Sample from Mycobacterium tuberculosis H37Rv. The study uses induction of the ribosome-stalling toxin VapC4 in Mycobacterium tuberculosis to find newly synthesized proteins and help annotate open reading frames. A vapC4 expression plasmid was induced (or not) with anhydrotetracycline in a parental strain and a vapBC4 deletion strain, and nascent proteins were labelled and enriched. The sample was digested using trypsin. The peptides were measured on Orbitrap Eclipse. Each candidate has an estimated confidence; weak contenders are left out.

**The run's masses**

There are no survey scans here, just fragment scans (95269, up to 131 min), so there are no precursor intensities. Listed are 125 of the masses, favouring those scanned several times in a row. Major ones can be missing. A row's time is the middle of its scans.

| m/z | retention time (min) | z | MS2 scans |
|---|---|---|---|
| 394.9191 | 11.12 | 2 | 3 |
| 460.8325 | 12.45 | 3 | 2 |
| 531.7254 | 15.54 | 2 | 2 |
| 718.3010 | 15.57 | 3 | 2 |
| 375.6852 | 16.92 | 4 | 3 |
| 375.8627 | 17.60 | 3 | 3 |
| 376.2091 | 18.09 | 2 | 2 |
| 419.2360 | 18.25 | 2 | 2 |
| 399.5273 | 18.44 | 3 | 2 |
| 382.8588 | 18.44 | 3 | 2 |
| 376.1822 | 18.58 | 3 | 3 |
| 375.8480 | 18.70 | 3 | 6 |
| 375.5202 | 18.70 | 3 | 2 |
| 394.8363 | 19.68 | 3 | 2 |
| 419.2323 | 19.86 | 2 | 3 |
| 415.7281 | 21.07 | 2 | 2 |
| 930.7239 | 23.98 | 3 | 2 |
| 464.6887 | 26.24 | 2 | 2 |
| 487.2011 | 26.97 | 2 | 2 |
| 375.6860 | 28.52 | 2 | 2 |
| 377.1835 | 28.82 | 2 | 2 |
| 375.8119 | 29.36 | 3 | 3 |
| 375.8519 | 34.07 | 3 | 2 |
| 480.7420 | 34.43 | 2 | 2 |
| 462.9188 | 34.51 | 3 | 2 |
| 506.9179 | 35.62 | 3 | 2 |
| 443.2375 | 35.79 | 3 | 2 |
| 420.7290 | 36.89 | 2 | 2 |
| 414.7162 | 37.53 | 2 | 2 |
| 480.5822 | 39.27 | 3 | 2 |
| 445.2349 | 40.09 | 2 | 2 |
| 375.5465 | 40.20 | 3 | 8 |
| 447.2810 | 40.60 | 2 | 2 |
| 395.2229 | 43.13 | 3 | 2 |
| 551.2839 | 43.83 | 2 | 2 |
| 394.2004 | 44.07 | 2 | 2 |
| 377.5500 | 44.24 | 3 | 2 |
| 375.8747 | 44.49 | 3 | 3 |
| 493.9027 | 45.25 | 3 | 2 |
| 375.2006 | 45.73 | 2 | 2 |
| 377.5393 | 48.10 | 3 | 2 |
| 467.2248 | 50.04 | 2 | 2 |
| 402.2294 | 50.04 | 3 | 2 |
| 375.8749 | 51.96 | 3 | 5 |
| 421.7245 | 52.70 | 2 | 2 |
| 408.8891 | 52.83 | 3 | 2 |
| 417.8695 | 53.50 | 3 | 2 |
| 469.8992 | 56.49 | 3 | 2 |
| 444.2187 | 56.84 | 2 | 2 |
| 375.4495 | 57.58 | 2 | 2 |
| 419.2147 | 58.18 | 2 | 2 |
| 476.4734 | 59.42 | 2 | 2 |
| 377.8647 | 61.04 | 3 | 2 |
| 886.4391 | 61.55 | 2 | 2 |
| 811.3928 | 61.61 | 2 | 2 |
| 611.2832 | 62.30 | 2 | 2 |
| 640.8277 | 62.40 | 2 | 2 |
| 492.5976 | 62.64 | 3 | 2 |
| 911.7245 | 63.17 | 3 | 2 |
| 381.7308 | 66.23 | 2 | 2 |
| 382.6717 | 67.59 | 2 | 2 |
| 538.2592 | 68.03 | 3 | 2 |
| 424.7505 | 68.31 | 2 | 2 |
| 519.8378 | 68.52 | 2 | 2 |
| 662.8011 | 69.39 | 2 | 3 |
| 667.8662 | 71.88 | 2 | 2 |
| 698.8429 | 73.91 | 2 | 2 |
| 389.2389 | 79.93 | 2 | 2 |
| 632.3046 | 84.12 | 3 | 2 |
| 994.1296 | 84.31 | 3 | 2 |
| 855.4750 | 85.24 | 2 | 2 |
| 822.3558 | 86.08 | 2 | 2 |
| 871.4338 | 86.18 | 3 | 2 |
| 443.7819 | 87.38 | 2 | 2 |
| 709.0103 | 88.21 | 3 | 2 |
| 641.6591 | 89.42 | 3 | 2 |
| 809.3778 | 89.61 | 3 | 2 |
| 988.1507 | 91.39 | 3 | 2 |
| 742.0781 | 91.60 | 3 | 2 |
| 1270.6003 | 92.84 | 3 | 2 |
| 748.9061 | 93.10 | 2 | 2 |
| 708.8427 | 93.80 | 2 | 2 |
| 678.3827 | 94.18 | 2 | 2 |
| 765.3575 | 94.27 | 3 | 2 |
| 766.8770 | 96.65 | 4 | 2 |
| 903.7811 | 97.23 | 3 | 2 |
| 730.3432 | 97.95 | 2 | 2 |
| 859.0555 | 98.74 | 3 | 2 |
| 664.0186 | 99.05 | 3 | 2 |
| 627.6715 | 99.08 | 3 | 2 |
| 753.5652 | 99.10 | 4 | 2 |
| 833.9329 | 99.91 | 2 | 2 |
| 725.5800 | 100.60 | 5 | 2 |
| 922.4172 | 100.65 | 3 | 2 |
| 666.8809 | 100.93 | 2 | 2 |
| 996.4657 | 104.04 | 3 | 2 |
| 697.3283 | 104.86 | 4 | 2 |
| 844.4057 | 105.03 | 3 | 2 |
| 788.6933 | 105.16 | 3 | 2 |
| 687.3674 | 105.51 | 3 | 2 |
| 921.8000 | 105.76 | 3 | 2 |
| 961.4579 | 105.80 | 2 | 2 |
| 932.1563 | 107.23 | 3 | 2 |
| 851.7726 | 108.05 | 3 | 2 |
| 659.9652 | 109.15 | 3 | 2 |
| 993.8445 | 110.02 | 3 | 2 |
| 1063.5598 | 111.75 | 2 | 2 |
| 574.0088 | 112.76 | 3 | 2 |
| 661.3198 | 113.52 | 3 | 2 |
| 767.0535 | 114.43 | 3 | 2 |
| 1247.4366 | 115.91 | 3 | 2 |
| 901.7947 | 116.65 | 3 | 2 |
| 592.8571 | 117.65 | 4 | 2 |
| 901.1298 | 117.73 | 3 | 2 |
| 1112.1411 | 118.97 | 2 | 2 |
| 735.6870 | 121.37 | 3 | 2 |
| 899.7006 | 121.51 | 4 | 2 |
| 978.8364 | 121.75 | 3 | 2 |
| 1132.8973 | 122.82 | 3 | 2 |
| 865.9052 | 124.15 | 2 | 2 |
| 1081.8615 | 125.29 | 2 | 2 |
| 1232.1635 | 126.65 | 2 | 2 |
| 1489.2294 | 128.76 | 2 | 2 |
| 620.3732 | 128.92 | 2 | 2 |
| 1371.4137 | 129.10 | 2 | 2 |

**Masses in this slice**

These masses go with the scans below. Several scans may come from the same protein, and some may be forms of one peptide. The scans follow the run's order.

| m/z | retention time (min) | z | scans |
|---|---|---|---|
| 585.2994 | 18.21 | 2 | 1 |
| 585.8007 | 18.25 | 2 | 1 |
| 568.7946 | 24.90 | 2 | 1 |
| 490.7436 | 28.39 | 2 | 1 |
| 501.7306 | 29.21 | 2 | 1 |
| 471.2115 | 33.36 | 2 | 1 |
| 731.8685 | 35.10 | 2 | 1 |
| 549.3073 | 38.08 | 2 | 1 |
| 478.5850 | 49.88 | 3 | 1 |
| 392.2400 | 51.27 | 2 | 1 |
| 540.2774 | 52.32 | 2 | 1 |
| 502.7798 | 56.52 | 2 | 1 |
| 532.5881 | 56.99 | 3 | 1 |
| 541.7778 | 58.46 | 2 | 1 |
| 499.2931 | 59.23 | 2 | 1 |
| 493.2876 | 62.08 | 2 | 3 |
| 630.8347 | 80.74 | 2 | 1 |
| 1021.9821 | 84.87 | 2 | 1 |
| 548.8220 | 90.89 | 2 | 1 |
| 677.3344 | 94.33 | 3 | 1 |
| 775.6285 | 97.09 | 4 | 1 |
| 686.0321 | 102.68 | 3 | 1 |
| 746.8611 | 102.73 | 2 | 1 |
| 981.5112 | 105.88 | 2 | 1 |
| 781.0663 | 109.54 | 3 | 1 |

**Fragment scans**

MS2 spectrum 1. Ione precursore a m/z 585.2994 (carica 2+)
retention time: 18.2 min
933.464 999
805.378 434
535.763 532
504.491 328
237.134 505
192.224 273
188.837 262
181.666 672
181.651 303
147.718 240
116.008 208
Annotated peaks: y7 at 805.38; y8 +K at 933.46; y9++ +H at 535.76; b2 +VH at 237.13
ID: VHKDDGTEIR (prob. 90%)

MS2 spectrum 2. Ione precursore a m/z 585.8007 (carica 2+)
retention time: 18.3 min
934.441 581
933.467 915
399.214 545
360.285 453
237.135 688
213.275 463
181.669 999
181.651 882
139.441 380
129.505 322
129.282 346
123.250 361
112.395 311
Annotated peaks: y8 at 933.47; b2 +VH at 237.14
ID: VHKDDGTEIR as its M+1 isotope (prob. 45%)

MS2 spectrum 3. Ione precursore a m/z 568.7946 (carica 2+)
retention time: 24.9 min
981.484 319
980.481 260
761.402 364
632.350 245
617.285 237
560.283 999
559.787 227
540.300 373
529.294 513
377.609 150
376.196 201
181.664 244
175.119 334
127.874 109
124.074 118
Annotated peaks: y1 +R at 175.12; y3 +SN at 376.20; y9 at 980.48; b6 at 632.35; b7 +E at 761.40; precursor-H2O++ at 559.79; precursor-NH3++ at 560.28; y9 isotope at 981.48
ID: RAYAVAESNR (prob. 90%)

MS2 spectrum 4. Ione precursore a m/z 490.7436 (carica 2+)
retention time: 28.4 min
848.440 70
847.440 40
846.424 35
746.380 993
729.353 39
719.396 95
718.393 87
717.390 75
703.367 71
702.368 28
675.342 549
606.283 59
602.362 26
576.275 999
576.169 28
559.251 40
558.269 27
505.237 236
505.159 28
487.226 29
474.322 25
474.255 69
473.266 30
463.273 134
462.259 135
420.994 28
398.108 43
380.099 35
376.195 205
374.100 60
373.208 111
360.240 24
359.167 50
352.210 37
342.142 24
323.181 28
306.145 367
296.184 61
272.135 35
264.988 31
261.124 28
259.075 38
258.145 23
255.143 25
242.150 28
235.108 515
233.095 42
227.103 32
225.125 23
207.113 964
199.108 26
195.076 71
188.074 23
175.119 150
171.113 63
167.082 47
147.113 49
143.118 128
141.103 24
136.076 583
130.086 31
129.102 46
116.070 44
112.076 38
Annotated peaks: y1 +R at 175.12; y3 +SN at 376.20; y4 +E at 505.24; y5 +A at 576.28; y6 +V at 675.34; y7 +A at 746.38; b2 +AY at 235.11; b3 +A at 306.15; y2-NH3 at 272.14; y3-NH3 at 359.17; y4-H2O at 487.23; y5-H2O at 558.27; y5-NH3 at 559.25; y7-NH3 at 729.35; a2 at 207.11; AV-CO internal at 143.12; AV internal at 171.11; AVA internal at 242.15; imm(Y) at 136.08
ID: AYAVAESNR (prob. 99%)

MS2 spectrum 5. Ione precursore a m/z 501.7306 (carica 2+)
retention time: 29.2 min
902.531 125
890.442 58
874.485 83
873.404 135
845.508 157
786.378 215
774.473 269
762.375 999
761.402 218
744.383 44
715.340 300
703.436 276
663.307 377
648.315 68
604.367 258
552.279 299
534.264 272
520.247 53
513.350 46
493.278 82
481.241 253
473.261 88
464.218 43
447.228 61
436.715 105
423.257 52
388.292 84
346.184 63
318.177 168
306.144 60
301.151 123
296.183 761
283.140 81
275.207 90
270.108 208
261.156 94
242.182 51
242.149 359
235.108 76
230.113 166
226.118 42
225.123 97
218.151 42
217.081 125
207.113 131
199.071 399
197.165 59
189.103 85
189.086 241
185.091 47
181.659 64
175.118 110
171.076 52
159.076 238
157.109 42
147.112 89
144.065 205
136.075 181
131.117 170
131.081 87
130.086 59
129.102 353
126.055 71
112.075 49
Annotated peaks: y1 +K at 147.11; y2 +N at 261.16; y3 +G at 318.18; y4 +Y at 481.24; y5 +A at 552.28; y6 +Y at 715.34; y7 +A at 786.38; b2 +DT at 217.08; y1-H2O at 129.10; y1-NH3 at 130.09; y3-NH3 at 301.15; y4-NH3 at 464.22; b2-H2O at 199.07; b3-H2O at 270.11; a2 at 189.09; AYA internal at 306.14; imm(Y) at 136.08
ID: DTAYAYGNK (prob. 99%)
Probably co-isolated: TGAAVTDIKK, charge 2, m/z 502.29; its peaks: b2 at 159.08; b3 at 230.11; y2 at 275.21; y3 at 388.29; y5 at 604.37; y6 at 703.44; y7 at 774.47; y8 at 845.51; y9 at 902.53

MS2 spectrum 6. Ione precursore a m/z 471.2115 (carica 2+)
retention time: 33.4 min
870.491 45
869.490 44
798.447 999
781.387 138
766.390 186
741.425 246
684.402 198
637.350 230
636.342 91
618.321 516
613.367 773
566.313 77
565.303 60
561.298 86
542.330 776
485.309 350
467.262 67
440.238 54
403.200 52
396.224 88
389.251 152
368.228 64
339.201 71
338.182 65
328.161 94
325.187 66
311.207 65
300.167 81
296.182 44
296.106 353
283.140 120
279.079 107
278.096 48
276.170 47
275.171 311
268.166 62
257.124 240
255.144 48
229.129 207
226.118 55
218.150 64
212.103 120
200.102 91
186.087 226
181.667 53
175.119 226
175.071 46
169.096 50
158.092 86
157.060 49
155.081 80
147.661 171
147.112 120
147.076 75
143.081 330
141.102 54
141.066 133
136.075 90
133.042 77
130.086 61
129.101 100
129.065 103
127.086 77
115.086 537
Annotated peaks: y1 +R at 175.12; y2 +T at 276.17; y3 +I at 389.25; y5 +GD at 561.30; y6 +G at 618.32; y7 +Y at 781.39; y1-NH3 at 158.09; a1 at 133.04; a2 at 296.11; imm(Y) at 136.08
ID: C[Carbamidomethyl]YGGDITR (prob. 99%)
Probably co-isolated: AAGGAAGPLGAK, charge 2, m/z 470.76; its peaks: b2 at 143.08; y1 at 147.11; b3 at 200.10; y2 at 218.15; b4 at 257.12; y3 at 275.17; b5 at 328.16; y5 at 485.31; y6 at 542.33; y7 at 613.37; y8 at 684.40; y9 at 741.43; y10 at 798.45; y11 at 869.49

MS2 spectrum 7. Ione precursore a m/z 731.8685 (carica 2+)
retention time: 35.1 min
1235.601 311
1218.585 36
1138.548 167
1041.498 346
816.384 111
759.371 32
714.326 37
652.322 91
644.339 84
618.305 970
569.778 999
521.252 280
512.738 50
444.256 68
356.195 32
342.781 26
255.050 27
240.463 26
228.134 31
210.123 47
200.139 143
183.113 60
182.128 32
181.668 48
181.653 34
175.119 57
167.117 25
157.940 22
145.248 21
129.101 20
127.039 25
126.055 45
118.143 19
Annotated peaks: y1 +R at 175.12; y4 +APT at 444.26; y6 +AE at 644.34; y8 +GD at 816.38; y10 +PQ at 1041.50; y10++ at 521.25; y11 +P at 1138.55; y11++ at 569.78; y12 +P at 1235.60; y12++ at 618.31; b2 +QV at 228.13; y3-NH3 at 356.20; y10-NH3++ at 512.74; y12-NH3 at 1218.59; b2-H2O at 210.12; a2 at 200.14
ID: QVPPPQGDAEAPTR (prob. 99%)

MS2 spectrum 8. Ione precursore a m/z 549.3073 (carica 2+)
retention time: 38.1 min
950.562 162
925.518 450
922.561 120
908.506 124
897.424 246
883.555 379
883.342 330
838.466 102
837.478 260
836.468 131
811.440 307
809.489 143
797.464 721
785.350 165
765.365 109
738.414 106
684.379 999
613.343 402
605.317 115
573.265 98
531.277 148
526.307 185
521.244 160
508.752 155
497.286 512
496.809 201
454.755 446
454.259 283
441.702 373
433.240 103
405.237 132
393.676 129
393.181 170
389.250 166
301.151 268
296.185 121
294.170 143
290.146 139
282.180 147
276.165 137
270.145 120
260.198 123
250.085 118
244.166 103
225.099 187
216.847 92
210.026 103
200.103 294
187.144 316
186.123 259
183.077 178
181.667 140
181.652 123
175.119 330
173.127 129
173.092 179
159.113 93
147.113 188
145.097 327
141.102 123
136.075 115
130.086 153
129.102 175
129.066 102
Annotated peaks: y1 +R at 175.12; y2 +T at 276.17; y3 +L at 389.25; y4 +H at 526.31; y5 +S at 613.34; y6 +A at 684.38; y7 +L at 797.46; y8 +Q at 925.52; b2 +TA at 173.09; b3 +Q at 301.15; y8-NH3 at 908.51; y8-H2O++ at 454.26; y8-NH3++ at 454.76; a2 at 145.10
ID: TAQLASHLTR (prob. 99%)

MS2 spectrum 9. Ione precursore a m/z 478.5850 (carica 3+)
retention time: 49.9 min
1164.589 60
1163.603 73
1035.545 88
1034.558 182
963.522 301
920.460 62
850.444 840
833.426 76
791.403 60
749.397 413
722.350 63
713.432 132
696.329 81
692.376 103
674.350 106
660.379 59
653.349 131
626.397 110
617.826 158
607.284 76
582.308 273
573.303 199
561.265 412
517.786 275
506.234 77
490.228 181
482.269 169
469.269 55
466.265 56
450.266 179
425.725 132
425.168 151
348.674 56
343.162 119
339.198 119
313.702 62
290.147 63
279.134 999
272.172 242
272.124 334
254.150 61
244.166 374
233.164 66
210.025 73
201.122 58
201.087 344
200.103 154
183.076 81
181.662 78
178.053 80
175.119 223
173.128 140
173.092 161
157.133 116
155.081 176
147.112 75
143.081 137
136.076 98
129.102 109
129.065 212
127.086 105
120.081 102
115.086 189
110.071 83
Annotated peaks: y1 +K at 147.11; y2 +P at 244.17; y5 +YRE at 692.38; y6 +G at 749.40; y7 +T at 850.44; y7++ at 425.73; y8 +L at 963.52; y8++ at 482.27; y9 +A at 1034.56; y9++ at 517.79; y10 +E at 1163.60; y10++ at 582.31; y11++ +A at 617.83; y12++ +A at 653.35; b2 +GA at 129.07; b3 +A at 200.10; y1-H2O at 129.10; y5-H2O at 674.35; y7-NH3 at 833.43; y10-H2O++ at 573.30; AA-CO internal at 115.09; AA internal at 143.08; AE-CO internal at 173.09; AE-H2O internal at 183.08; AE internal at 201.09; AAE internal at 272.12; AAAE internal at 343.16; GYRE internal at 506.23; imm(Y) at 136.08
ID: GAAAEALTGYREPK (prob. 99%)

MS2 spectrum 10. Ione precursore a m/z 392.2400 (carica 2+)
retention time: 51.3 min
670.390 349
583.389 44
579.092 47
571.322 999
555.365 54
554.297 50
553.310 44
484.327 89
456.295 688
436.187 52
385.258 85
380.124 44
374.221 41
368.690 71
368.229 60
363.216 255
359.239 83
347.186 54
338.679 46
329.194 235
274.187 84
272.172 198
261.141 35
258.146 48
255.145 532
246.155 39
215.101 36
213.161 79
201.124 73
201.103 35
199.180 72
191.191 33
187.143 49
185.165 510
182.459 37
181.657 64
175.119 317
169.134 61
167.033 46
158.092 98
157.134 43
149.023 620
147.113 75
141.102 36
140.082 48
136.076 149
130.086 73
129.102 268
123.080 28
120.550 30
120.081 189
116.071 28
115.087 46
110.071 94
Annotated peaks: y1 +R at 175.12; y2 +P at 272.17; y3 +L at 385.26; y4 +A at 456.30; y5 +D at 571.32; y6 +V at 670.39; b2 +IV at 213.16; y1-NH3 at 158.09; y2-NH3 at 255.15; y3-NH3 at 368.23; y5-H2O at 553.31; y5-NH3 at 554.30; a2 at 185.17; VD internal at 215.10
ID: IVDALPR (prob. 95%)

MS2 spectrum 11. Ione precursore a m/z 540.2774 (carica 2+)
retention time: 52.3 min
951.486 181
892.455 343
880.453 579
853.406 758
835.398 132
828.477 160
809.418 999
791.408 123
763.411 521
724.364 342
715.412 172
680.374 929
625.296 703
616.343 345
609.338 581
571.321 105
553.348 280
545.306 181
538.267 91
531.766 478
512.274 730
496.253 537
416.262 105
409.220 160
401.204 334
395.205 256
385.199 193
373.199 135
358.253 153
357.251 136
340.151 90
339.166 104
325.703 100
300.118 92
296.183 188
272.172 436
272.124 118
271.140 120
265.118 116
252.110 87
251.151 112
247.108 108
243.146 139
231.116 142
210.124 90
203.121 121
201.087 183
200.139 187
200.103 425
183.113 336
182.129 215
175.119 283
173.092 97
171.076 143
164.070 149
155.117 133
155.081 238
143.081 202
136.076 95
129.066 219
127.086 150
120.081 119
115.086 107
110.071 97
Relative to scan 9, the neutral mass is about 354.19 Da lighter. Shared peaks include that scan's b2 and b3. Moved by the same mass: scan 9's y6 to 395.21 (y3 here), y7 to 496.25 (y4 here), y8 to 609.34 (y5 here), y9 to 680.37 (y6 here), y10 to 809.42 (y7 here).
Annotated peaks: y1 +R at 175.12; y3 +GY at 395.21; y4 +T at 496.25; y5 +L at 609.34; y6 +A at 680.37; y7 +E at 809.42; y8 +A at 880.45; y9 +A at 951.49; b2 +GA at 129.07; b3 +A at 200.10; b4 +A at 271.14; y7-H2O at 791.41; b9-H2O at 724.36; a4 at 243.15; precursor-NH3++ at 531.77; AAE internal at 272.12; imm(Y) at 136.08
ID: GAAAEALTGYR (prob. 99%)

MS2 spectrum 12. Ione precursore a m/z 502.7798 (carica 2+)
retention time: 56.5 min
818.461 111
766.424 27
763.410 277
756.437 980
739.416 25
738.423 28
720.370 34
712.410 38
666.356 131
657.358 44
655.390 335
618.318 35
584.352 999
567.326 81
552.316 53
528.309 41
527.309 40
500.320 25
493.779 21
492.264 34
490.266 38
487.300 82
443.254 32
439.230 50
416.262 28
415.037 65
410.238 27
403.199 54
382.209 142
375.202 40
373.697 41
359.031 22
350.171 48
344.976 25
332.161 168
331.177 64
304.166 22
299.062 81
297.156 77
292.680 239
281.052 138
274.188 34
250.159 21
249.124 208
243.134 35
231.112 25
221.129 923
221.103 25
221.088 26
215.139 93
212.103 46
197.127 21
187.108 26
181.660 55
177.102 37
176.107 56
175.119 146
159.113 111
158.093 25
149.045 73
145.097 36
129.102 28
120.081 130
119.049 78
Annotated peaks: y1 +R at 175.12; y3 +QI at 416.26; y4 +A at 487.30; y5 +P at 584.35; y5++ at 292.68; y6 +A at 655.39; y7 +T at 756.44; b2 +TF at 249.12; b3 +T at 350.17; y1-NH3 at 158.09; y5-NH3 at 567.33; y7-H2O at 738.42; y7-NH3 at 739.42; y8-H2O++ at 443.25; b2-H2O at 231.11; b3-H2O at 332.16; b4-H2O at 403.20; a2 at 221.13; precursor-H2O++ at 493.78; PAQ internal at 297.16; PAQI internal at 410.24; imm(F) at 120.08
ID: TFTAPAQIR (prob. 99%)
Probably co-isolated: LEPNLTYR, charge 2, m/z 503.27; its peaks: b2 at 243.13; y3 at 439.23; y4 at 552.32; y5 at 666.36; y6 at 763.41

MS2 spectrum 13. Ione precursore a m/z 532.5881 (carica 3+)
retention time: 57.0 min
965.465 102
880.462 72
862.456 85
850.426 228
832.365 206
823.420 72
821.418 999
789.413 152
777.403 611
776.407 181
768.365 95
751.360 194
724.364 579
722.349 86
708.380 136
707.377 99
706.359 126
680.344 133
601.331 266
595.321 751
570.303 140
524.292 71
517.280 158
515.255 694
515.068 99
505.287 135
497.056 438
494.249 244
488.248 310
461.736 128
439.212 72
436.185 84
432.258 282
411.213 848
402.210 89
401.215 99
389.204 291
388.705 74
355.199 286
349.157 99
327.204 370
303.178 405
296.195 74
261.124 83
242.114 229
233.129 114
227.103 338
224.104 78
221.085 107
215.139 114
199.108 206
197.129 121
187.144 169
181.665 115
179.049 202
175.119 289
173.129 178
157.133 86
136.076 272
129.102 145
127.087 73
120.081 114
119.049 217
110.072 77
Annotated peaks: y1 +R at 175.12; y3 +PE at 401.22; y4 +S at 488.25; y5 +L at 601.33; b6 at 570.30; b8 +M[Oxidation]D at 832.37; b8-CH4SO at 768.37; imm(Y) at 136.08
ID: RGELGGM[Oxidation]DYLSPER (prob. 90%)

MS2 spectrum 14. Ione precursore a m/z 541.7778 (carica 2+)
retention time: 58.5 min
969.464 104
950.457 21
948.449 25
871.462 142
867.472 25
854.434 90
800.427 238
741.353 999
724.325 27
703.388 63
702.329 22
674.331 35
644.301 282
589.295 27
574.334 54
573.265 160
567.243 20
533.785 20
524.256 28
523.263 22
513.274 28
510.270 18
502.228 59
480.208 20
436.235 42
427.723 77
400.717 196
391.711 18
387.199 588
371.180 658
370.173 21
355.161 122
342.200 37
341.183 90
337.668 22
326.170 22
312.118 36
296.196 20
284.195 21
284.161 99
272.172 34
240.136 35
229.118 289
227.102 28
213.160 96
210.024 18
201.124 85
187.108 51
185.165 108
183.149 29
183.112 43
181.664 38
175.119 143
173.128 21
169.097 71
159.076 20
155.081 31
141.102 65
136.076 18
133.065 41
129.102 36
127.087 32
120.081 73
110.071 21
Annotated peaks: y1 +R at 175.12; y3 +PD at 387.20; y4 +D at 502.23; y5 +A at 573.27; y6 +A at 644.30; y7 +P at 741.35; y7++ at 371.18; y8 +L at 854.43; y8++ at 427.72; y9 +D at 969.46; b2 +ID at 229.12; b3 +L at 342.20; y3-NH3 at 370.17; y7-NH3 at 724.33; a2 at 201.12; PA-CO internal at 141.10; PA internal at 169.10; PAA internal at 240.14; DLP internal at 326.17; PAAD internal at 355.16; PAADPD internal at 567.24
ID: IDLPAADPDR (prob. 99%)
Probably co-isolated: VLAPESLAQR, charge 2, m/z 542.31; its peaks: b2 at 213.16; b3 at 284.20; y5 at 574.33; y7 at 800.43; y8 at 871.46

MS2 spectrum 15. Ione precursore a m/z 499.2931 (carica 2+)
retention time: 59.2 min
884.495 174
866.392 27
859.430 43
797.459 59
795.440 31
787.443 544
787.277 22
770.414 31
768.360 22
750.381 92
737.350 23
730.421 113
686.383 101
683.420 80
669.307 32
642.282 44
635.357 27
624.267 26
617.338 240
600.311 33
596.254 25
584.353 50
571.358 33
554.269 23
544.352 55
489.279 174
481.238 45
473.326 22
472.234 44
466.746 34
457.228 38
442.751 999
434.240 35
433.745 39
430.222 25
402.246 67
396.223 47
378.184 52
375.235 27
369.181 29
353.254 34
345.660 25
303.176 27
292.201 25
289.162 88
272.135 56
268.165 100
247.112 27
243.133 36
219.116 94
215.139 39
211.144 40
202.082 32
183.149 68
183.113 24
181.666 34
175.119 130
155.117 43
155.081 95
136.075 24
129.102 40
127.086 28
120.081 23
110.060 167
Annotated peaks: y1 +R at 175.12; y2 +Q at 303.18; y3 +V at 402.25; y4 +S at 489.28; y5 +Q at 617.34; y6 +L at 730.42; y7 +G at 787.44; y8 +P at 884.50; y8++ at 442.75; b2 +LP at 211.14; b3 +G at 268.17; y5-NH3 at 600.31; y7-NH3 at 770.41; y8-H2O++ at 433.75; y8-NH3++ at 434.24; a2 at 183.15; PG-CO internal at 127.09; PG internal at 155.08; PGLQ internal at 396.22
ID: LPGLQSVQR (prob. 99%)

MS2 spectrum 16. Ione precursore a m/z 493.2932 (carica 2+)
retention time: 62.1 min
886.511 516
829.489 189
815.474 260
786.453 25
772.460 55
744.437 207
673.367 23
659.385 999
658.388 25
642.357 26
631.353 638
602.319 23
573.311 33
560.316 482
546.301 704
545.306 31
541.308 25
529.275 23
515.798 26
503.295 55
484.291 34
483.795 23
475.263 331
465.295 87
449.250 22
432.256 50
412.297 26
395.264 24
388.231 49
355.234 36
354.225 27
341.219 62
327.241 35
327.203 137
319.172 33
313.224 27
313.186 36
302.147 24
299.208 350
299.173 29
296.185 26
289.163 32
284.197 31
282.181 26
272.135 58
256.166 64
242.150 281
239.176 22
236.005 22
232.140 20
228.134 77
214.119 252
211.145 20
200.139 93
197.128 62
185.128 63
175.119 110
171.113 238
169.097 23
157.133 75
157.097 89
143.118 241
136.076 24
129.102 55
Annotated peaks: y1 +R at 175.12; y2 +G at 232.14; y3 +S at 319.17; y4 +L at 432.26; y5 +A at 503.30; y6 +G at 560.32; y7 +A at 631.35; y8 +L at 744.44; y9 +A at 815.47; y10 +A at 886.51; b2 +VA at 171.11; b3 +A at 242.15; b4 +L at 355.23; y3-NH3 at 302.15; a2 at 143.12; a4 at 327.24; precursor-H2O++ at 484.29; AL-CO internal at 157.13; AL internal at 185.13; AAL internal at 256.17; ALAG internal at 313.19
ID: VAALAGALSGR (prob. 99%)
Probably co-isolated: VGGILASVNR, charge 2, m/z 493.29; its peaks: b2 at 157.10; b3 at 214.12; y2 at 289.16; b4 at 327.20; y3 at 388.23; y4 at 475.26; y5 at 546.30; y6 at 659.39; y8 at 829.49

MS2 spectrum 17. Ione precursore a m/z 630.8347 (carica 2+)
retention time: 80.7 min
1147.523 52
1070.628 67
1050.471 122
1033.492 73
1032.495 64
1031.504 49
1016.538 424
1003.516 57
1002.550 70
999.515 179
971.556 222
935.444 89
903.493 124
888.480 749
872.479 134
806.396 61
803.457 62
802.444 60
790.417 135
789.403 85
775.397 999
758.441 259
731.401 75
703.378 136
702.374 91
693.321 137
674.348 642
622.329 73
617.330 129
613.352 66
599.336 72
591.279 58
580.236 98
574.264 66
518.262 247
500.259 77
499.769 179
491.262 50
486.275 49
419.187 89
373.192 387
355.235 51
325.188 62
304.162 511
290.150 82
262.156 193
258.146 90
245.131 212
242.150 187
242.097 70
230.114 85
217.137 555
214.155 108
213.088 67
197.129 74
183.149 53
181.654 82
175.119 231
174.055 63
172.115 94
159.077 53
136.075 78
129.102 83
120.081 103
Annotated peaks: y1 +R at 175.12; y2 +E at 304.16; y3 +D at 419.19; y4 +V at 518.26; y5 +V at 617.33; y6 +G at 674.35; y7 +T at 775.40; y8 +L at 888.48; y9 +Q at 1016.54; b2 +ML at 245.13; b3 +Q at 373.19; b4 +L at 486.28; y9-NH3 at 999.52; y9-H2O++ at 499.77; y9-NH3++ at 500.26; a2 at 217.14; precursor-NH3++ at 622.33; TG internal at 159.08; LQ-CO internal at 214.16; LQ internal at 242.15; TGV internal at 258.15; LQL internal at 355.24
ID: MLQLTGVVDER (prob. 99%)

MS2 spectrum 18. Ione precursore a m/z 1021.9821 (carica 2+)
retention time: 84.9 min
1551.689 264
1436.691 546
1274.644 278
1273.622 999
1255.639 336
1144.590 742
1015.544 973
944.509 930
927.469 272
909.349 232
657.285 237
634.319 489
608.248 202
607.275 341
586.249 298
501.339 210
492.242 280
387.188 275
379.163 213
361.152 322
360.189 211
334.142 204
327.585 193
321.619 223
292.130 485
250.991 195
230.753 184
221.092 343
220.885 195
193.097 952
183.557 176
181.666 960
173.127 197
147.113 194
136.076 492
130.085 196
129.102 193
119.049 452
Annotated peaks: y1 +K at 147.11; y5 at 501.34; y9 at 944.51; y10 +A at 1015.54; y11 +E at 1144.59; y12 +E at 1273.62; y13 +Y at 1436.69; y14 +D at 1551.69; b2 +GY at 221.09; b3 +A at 292.13; b4 +S at 379.16; b5 +L at 492.24; b6 +D at 607.28; y1-H2O at 129.10; y1-NH3 at 130.09; y9-NH3 at 927.47; y12-H2O at 1255.64; b4-H2O at 361.15; a2 at 193.10; ASLD internal at 387.19; imm(Y) at 136.08
ID: GYASLDYEEAGEQEAALVK (prob. 99%)

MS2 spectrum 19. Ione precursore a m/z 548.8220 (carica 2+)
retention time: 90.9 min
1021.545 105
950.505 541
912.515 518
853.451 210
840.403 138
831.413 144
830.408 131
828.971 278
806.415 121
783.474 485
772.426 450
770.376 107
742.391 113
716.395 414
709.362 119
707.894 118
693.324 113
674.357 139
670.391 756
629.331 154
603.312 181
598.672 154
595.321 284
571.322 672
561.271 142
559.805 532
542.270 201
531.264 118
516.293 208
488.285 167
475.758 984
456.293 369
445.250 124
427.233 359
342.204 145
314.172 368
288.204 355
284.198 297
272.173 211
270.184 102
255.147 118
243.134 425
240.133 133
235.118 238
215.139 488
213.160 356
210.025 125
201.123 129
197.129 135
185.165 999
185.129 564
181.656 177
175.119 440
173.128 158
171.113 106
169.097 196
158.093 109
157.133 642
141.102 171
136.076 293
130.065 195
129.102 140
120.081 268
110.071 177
Compared with scan 10, the neutral mass is about 313.16 Da heavier. Recurring here: scan 10's y1, y2, y4, y5 and y6.
Annotated peaks: y1 +R at 175.12; y2 +P at 272.17; y4 +AL at 456.29; y5 +D at 571.32; y6 +V at 670.39; y7 +I at 783.47; y8 +E at 912.52; b2 +AL at 185.13; b3 +E at 314.17; y1-NH3 at 158.09; y2-NH3 at 255.15; a2 at 157.13
ID: ALEIVDALPR (prob. 99%)
Probably co-isolated: VIELAPAPHLDAELR, charge 3, m/z 548.64; its peaks: b2 at 213.16; y2 at 288.20; b3 at 342.20; y4 at 488.29; y5 at 603.31; y6 at 716.40; y7 at 853.45; y8 at 950.51; y9 at 1021.55

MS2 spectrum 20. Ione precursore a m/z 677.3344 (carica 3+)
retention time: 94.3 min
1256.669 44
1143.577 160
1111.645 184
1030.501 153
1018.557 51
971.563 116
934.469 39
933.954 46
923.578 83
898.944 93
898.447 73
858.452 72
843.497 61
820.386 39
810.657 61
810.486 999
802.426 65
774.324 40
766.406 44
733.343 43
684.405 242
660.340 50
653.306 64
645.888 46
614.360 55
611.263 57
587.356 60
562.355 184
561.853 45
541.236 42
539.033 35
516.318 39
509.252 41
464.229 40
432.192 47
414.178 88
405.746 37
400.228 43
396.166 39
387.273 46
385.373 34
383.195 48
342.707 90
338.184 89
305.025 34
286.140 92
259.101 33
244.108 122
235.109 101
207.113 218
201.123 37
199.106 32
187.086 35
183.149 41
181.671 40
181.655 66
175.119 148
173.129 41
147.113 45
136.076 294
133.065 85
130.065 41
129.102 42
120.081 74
Annotated peaks: y1 +R at 175.12; y3 +VL at 387.27; y4 +E at 516.32; y5 +A at 587.36; y6 +P at 684.41; y6++ at 342.71; y9 +GC[Carbamidomethyl]E at 1030.50; y10 +I at 1143.58; y11 +I at 1256.67; y16++ at 898.45; y17++ +A at 933.95; b2 +YA at 235.11; b7 at 774.32; a2 at 207.11; imm(Y) at 136.08; y16++ isotope at 898.94
ID: YAAEMAHIIGC[Carbamidomethyl]EPAEVLR (prob. 99%)

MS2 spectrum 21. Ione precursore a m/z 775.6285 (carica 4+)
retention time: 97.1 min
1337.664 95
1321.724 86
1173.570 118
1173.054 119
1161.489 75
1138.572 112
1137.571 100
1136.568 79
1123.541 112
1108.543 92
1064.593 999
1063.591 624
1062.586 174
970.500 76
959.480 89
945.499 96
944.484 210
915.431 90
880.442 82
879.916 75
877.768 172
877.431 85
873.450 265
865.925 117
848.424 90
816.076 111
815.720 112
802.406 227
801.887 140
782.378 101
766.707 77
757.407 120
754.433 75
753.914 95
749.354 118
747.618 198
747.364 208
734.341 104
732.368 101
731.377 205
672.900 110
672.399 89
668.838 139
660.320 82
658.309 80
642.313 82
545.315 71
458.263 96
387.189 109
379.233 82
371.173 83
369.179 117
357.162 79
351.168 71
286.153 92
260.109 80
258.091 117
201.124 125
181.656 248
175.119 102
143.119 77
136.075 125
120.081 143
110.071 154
Annotated peaks: y1 +R at 175.12; y5 at 545.32; y6 +D at 660.32; y7 +A at 731.38; y8 +A at 802.41; y9 +A at 873.45; y10 +A at 944.48; y14++ at 668.84; y16++ +HE at 801.89; y17++ +Q at 865.93; y18++ +V at 915.43; y22++ at 1123.54; y22+++ at 749.35; y23++ +V at 1173.05; y23+++ at 782.38; y25+++ +WV at 877.43; y28++++ +PC[Carbamidomethyl]V at 747.36; b3 +LPC[Carbamidomethyl] at 371.17; b21+++ at 766.71; y6-H2O at 642.31; PC[Carbamidomethyl]V internal at 357.16; imm(H) at 110.07; y28++++ isotope at 747.62; y25+++ isotope at 877.77
ID: LPC[Carbamidomethyl]VWVVDVDSVQHEPSAHAAAADVEAAR (prob. 99%)

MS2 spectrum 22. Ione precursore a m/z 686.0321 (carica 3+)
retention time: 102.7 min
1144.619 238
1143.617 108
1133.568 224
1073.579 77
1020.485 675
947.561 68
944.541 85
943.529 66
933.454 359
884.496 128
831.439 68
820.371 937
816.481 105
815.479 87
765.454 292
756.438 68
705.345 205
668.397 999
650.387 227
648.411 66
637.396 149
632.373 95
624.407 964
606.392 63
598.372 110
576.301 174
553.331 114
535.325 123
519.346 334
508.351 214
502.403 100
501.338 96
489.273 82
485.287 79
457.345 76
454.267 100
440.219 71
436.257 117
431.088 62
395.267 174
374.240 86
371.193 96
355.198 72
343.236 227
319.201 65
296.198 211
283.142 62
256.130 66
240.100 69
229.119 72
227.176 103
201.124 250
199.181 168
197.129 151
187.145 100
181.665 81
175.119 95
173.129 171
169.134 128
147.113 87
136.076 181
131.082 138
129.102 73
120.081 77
Annotated peaks: y1 +K at 147.11; y3 +QV at 374.24; y4 +D at 489.27; y5 +S at 576.30; y6 +E at 705.35; y7 +D at 820.37; y8 +I at 933.45; y9 +S at 1020.49; y10 +L at 1133.57; b3 +SAP at 256.13; b4 +V at 355.20; b5 +V at 454.27; b6 +V at 553.33; y1-H2O at 129.10; b5-H2O at 436.26; b6-H2O at 535.33; b7-H2O at 648.41; a2 at 131.08; PVV internal at 296.20; LEQ internal at 371.19; PVVV internal at 395.27; PVVVL internal at 508.35; PVVVLE internal at 637.40
ID: SAPVVVLEQLSIDESDQVK (prob. 99%)
Probably co-isolated: DLSSLETVYYGASAINPVR, charge 3, m/z 685.68; its peaks: y1 at 175.12; b2 at 229.12; y4 at 485.29; y5 at 598.37; y7 at 756.44; y9 at 884.50

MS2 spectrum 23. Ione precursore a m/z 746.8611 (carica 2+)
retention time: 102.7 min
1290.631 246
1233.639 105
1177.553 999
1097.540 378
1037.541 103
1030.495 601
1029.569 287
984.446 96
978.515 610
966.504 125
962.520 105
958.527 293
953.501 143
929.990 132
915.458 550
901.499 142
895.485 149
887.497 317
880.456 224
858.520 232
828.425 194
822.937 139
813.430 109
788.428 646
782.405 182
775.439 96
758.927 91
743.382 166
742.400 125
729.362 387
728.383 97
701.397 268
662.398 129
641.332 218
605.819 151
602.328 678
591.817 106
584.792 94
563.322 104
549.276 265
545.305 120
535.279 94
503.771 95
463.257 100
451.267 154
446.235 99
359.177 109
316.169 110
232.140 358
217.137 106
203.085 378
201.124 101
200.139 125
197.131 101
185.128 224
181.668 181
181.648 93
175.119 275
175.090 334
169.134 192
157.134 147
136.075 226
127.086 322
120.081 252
Annotated peaks: y1 +R at 175.12; y3 +IY at 451.27; y5 +YD at 729.36; y6 +V at 828.43; y7 +S at 915.46; y9 +FD at 1177.55; y10 +I at 1290.63; b2 +AM at 203.09; b3 +I at 316.17; a2 at 175.09; imm(F) at 120.08; imm(Y) at 136.08
ID: AMIFDSVYDIYR (prob. 99%)
Probably co-isolated: LSDPRPLSC[Carbamidomethyl]AIAAVSVGVVDGR, charge 3, m/z 747.07; its peaks: b2 at 201.12; y2 at 232.14; y4 at 446.24; y5 at 545.31; y6 at 602.33; y7 at 701.40; y8 at 788.43; y9 at 887.50; y10 at 958.53; y11 at 1029.57; b10 at 1097.54

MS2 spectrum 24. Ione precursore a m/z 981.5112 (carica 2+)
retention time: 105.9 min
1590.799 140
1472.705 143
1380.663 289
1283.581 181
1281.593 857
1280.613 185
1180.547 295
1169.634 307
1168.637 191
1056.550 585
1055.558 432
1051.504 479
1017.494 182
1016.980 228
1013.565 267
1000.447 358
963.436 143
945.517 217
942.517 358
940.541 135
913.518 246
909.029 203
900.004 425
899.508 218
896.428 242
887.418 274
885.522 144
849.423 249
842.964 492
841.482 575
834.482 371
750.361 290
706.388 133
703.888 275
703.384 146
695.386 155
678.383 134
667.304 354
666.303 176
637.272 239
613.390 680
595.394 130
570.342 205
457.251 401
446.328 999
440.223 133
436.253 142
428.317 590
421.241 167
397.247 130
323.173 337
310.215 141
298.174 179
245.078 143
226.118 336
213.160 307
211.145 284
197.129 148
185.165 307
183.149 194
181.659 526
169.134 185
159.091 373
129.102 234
Annotated peaks: y5 at 637.27; y6 +L at 750.36; y7 +V at 849.42; y9 +AM at 1051.50; y10 +E at 1180.55; y11 +T at 1281.59; y12 +V at 1380.66; y14 +PL at 1590.80; b2 +VL at 213.16; y8-NH3 at 963.44; a2 at 185.17
ID: VLASPLVTEAMVLSTC[Carbamidomethyl]NR as its M+1 isotope (prob. 99%)

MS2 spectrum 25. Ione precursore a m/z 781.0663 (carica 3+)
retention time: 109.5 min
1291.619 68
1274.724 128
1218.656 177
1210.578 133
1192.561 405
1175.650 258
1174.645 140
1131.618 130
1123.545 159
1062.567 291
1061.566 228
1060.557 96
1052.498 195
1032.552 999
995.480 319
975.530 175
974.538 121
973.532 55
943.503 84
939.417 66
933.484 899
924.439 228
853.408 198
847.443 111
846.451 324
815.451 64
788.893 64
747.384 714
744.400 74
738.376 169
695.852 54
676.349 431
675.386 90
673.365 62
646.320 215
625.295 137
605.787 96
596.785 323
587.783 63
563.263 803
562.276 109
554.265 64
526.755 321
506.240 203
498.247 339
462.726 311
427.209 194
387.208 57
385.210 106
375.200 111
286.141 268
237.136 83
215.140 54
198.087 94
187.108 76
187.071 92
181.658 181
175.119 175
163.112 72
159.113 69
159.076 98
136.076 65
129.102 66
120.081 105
Annotated peaks: y1 +R at 175.12; y3 +AE at 375.20; y4 +M at 506.24; y5 +G at 563.26; y6 +L at 676.35; y7 +A at 747.38; y8 +V at 846.45; y9 +S at 933.48; y10 +V at 1032.55; y11 +V at 1131.62; y12 +S at 1218.66; b2 +VH at 237.14; b5 +SET at 554.27; b6 +A at 625.30; b7 +I at 738.38; b8 +D at 853.41; b8++ at 427.21; b9 +A at 924.44; b9++ at 462.73; b10 +A at 995.48; b10++ at 498.25; b11 +G at 1052.50; b11++ at 526.76; b12 +A at 1123.55; b12++ at 562.28; b13 +S at 1210.58; b13++ at 605.79; b13-H2O at 1192.56; b13-H2O++ at 596.79; b14-H2O at 1291.62; b14-H2O++ at 646.32; b15-H2O++ at 695.85; b17-H2O++ at 788.89; AS internal at 159.08; SV-CO internal at 159.11; DA internal at 187.07; SV internal at 187.11
ID: VHSETAIDAAGASVVSVALGMAER (prob. 99%)

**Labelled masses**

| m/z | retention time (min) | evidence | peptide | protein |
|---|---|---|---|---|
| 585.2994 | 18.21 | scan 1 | VHKDDGTEIR | lepA |
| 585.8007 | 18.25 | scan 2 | VHKDDGTEIR as its M+1 isotope (only a guess) | lepA, if the peptide is right |
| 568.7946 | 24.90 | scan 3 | RAYAVAESNR | hemA |
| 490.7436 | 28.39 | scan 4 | AYAVAESNR | hemA |
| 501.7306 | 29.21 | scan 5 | DTAYAYGNK | lepA |
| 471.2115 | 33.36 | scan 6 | C[Carbamidomethyl]YGGDITR | lepA |
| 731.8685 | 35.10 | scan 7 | QVPPPQGDAEAPTR | lepA |
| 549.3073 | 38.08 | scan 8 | TAQLASHLTR | fadD5 |
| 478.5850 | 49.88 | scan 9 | GAAAEALTGYREPK | lepA |
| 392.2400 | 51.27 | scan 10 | IVDALPR | fadD5 |
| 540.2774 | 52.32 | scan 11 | GAAAEALTGYR | lepA |
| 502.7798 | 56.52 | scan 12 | TFTAPAQIR | lepA |
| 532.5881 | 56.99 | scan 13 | RGELGGM[Oxidation]DYLSPER | lepA |
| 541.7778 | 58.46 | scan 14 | IDLPAADPDR | lepA |
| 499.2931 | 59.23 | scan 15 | LPGLQSVQR | hemA |
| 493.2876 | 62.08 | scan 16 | VAALAGALSGR | fadD5 |
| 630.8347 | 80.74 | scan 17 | MLQLTGVVDER | lepA |
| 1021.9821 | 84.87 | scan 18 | GYASLDYEEAGEQEAALVK | lepA |
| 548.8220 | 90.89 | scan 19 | ALEIVDALPR | fadD5 |
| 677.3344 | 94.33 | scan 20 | YAAEMAHIIGC[Carbamidomethyl]EPAEVLR | lepA |
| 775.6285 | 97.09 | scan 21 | LPC[Carbamidomethyl]VWVVDVDSVQHEPSAHAAAADVEAAR | hemA |
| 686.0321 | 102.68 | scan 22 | SAPVVVLEQLSIDESDQVK | hemA |
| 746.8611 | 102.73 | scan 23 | AMIFDSVYDIYR | lepA |
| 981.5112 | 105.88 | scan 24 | VLASPLVTEAMVLSTC[Carbamidomethyl]NR as its M+1 isotope | hemA |
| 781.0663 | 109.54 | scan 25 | VHSETAIDAAGASVVSVALGMAER | hemA |

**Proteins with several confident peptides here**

- Scans 1, 5, 6, 7, 9, 11, 12, 13, 14, 17, 18, 20 and 23: 13 peptides of Elongation factor 4 (lepA, P9WK97). These scans cover residues 45-53, 72-82, 180-207, 226-251, 329-342, 424-433, 475-488, 514-532, 552-560 and 603-610 of its 653 residues. Scan 2 may belong here too.
- Scans 3, 4, 15, 21, 22, 24 and 25: 7 peptides of Glutamyl-tRNA reductase (hemA, P9WMP7). These scans cover residues 12-30, 35-52, 123-132, 152-175, 301-329 and 374-382 of its 468 residues.
- Scans 8, 10, 16 and 19: 4 peptides of Probable fatty-acid-CoA ligase FadD5 (Fatty-acid-CoA synthetase) (Fatty-acid-CoA synthase) (fadD5, O07411). These scans cover residues 2-11, 61-71 and 505-514 of its 554 residues.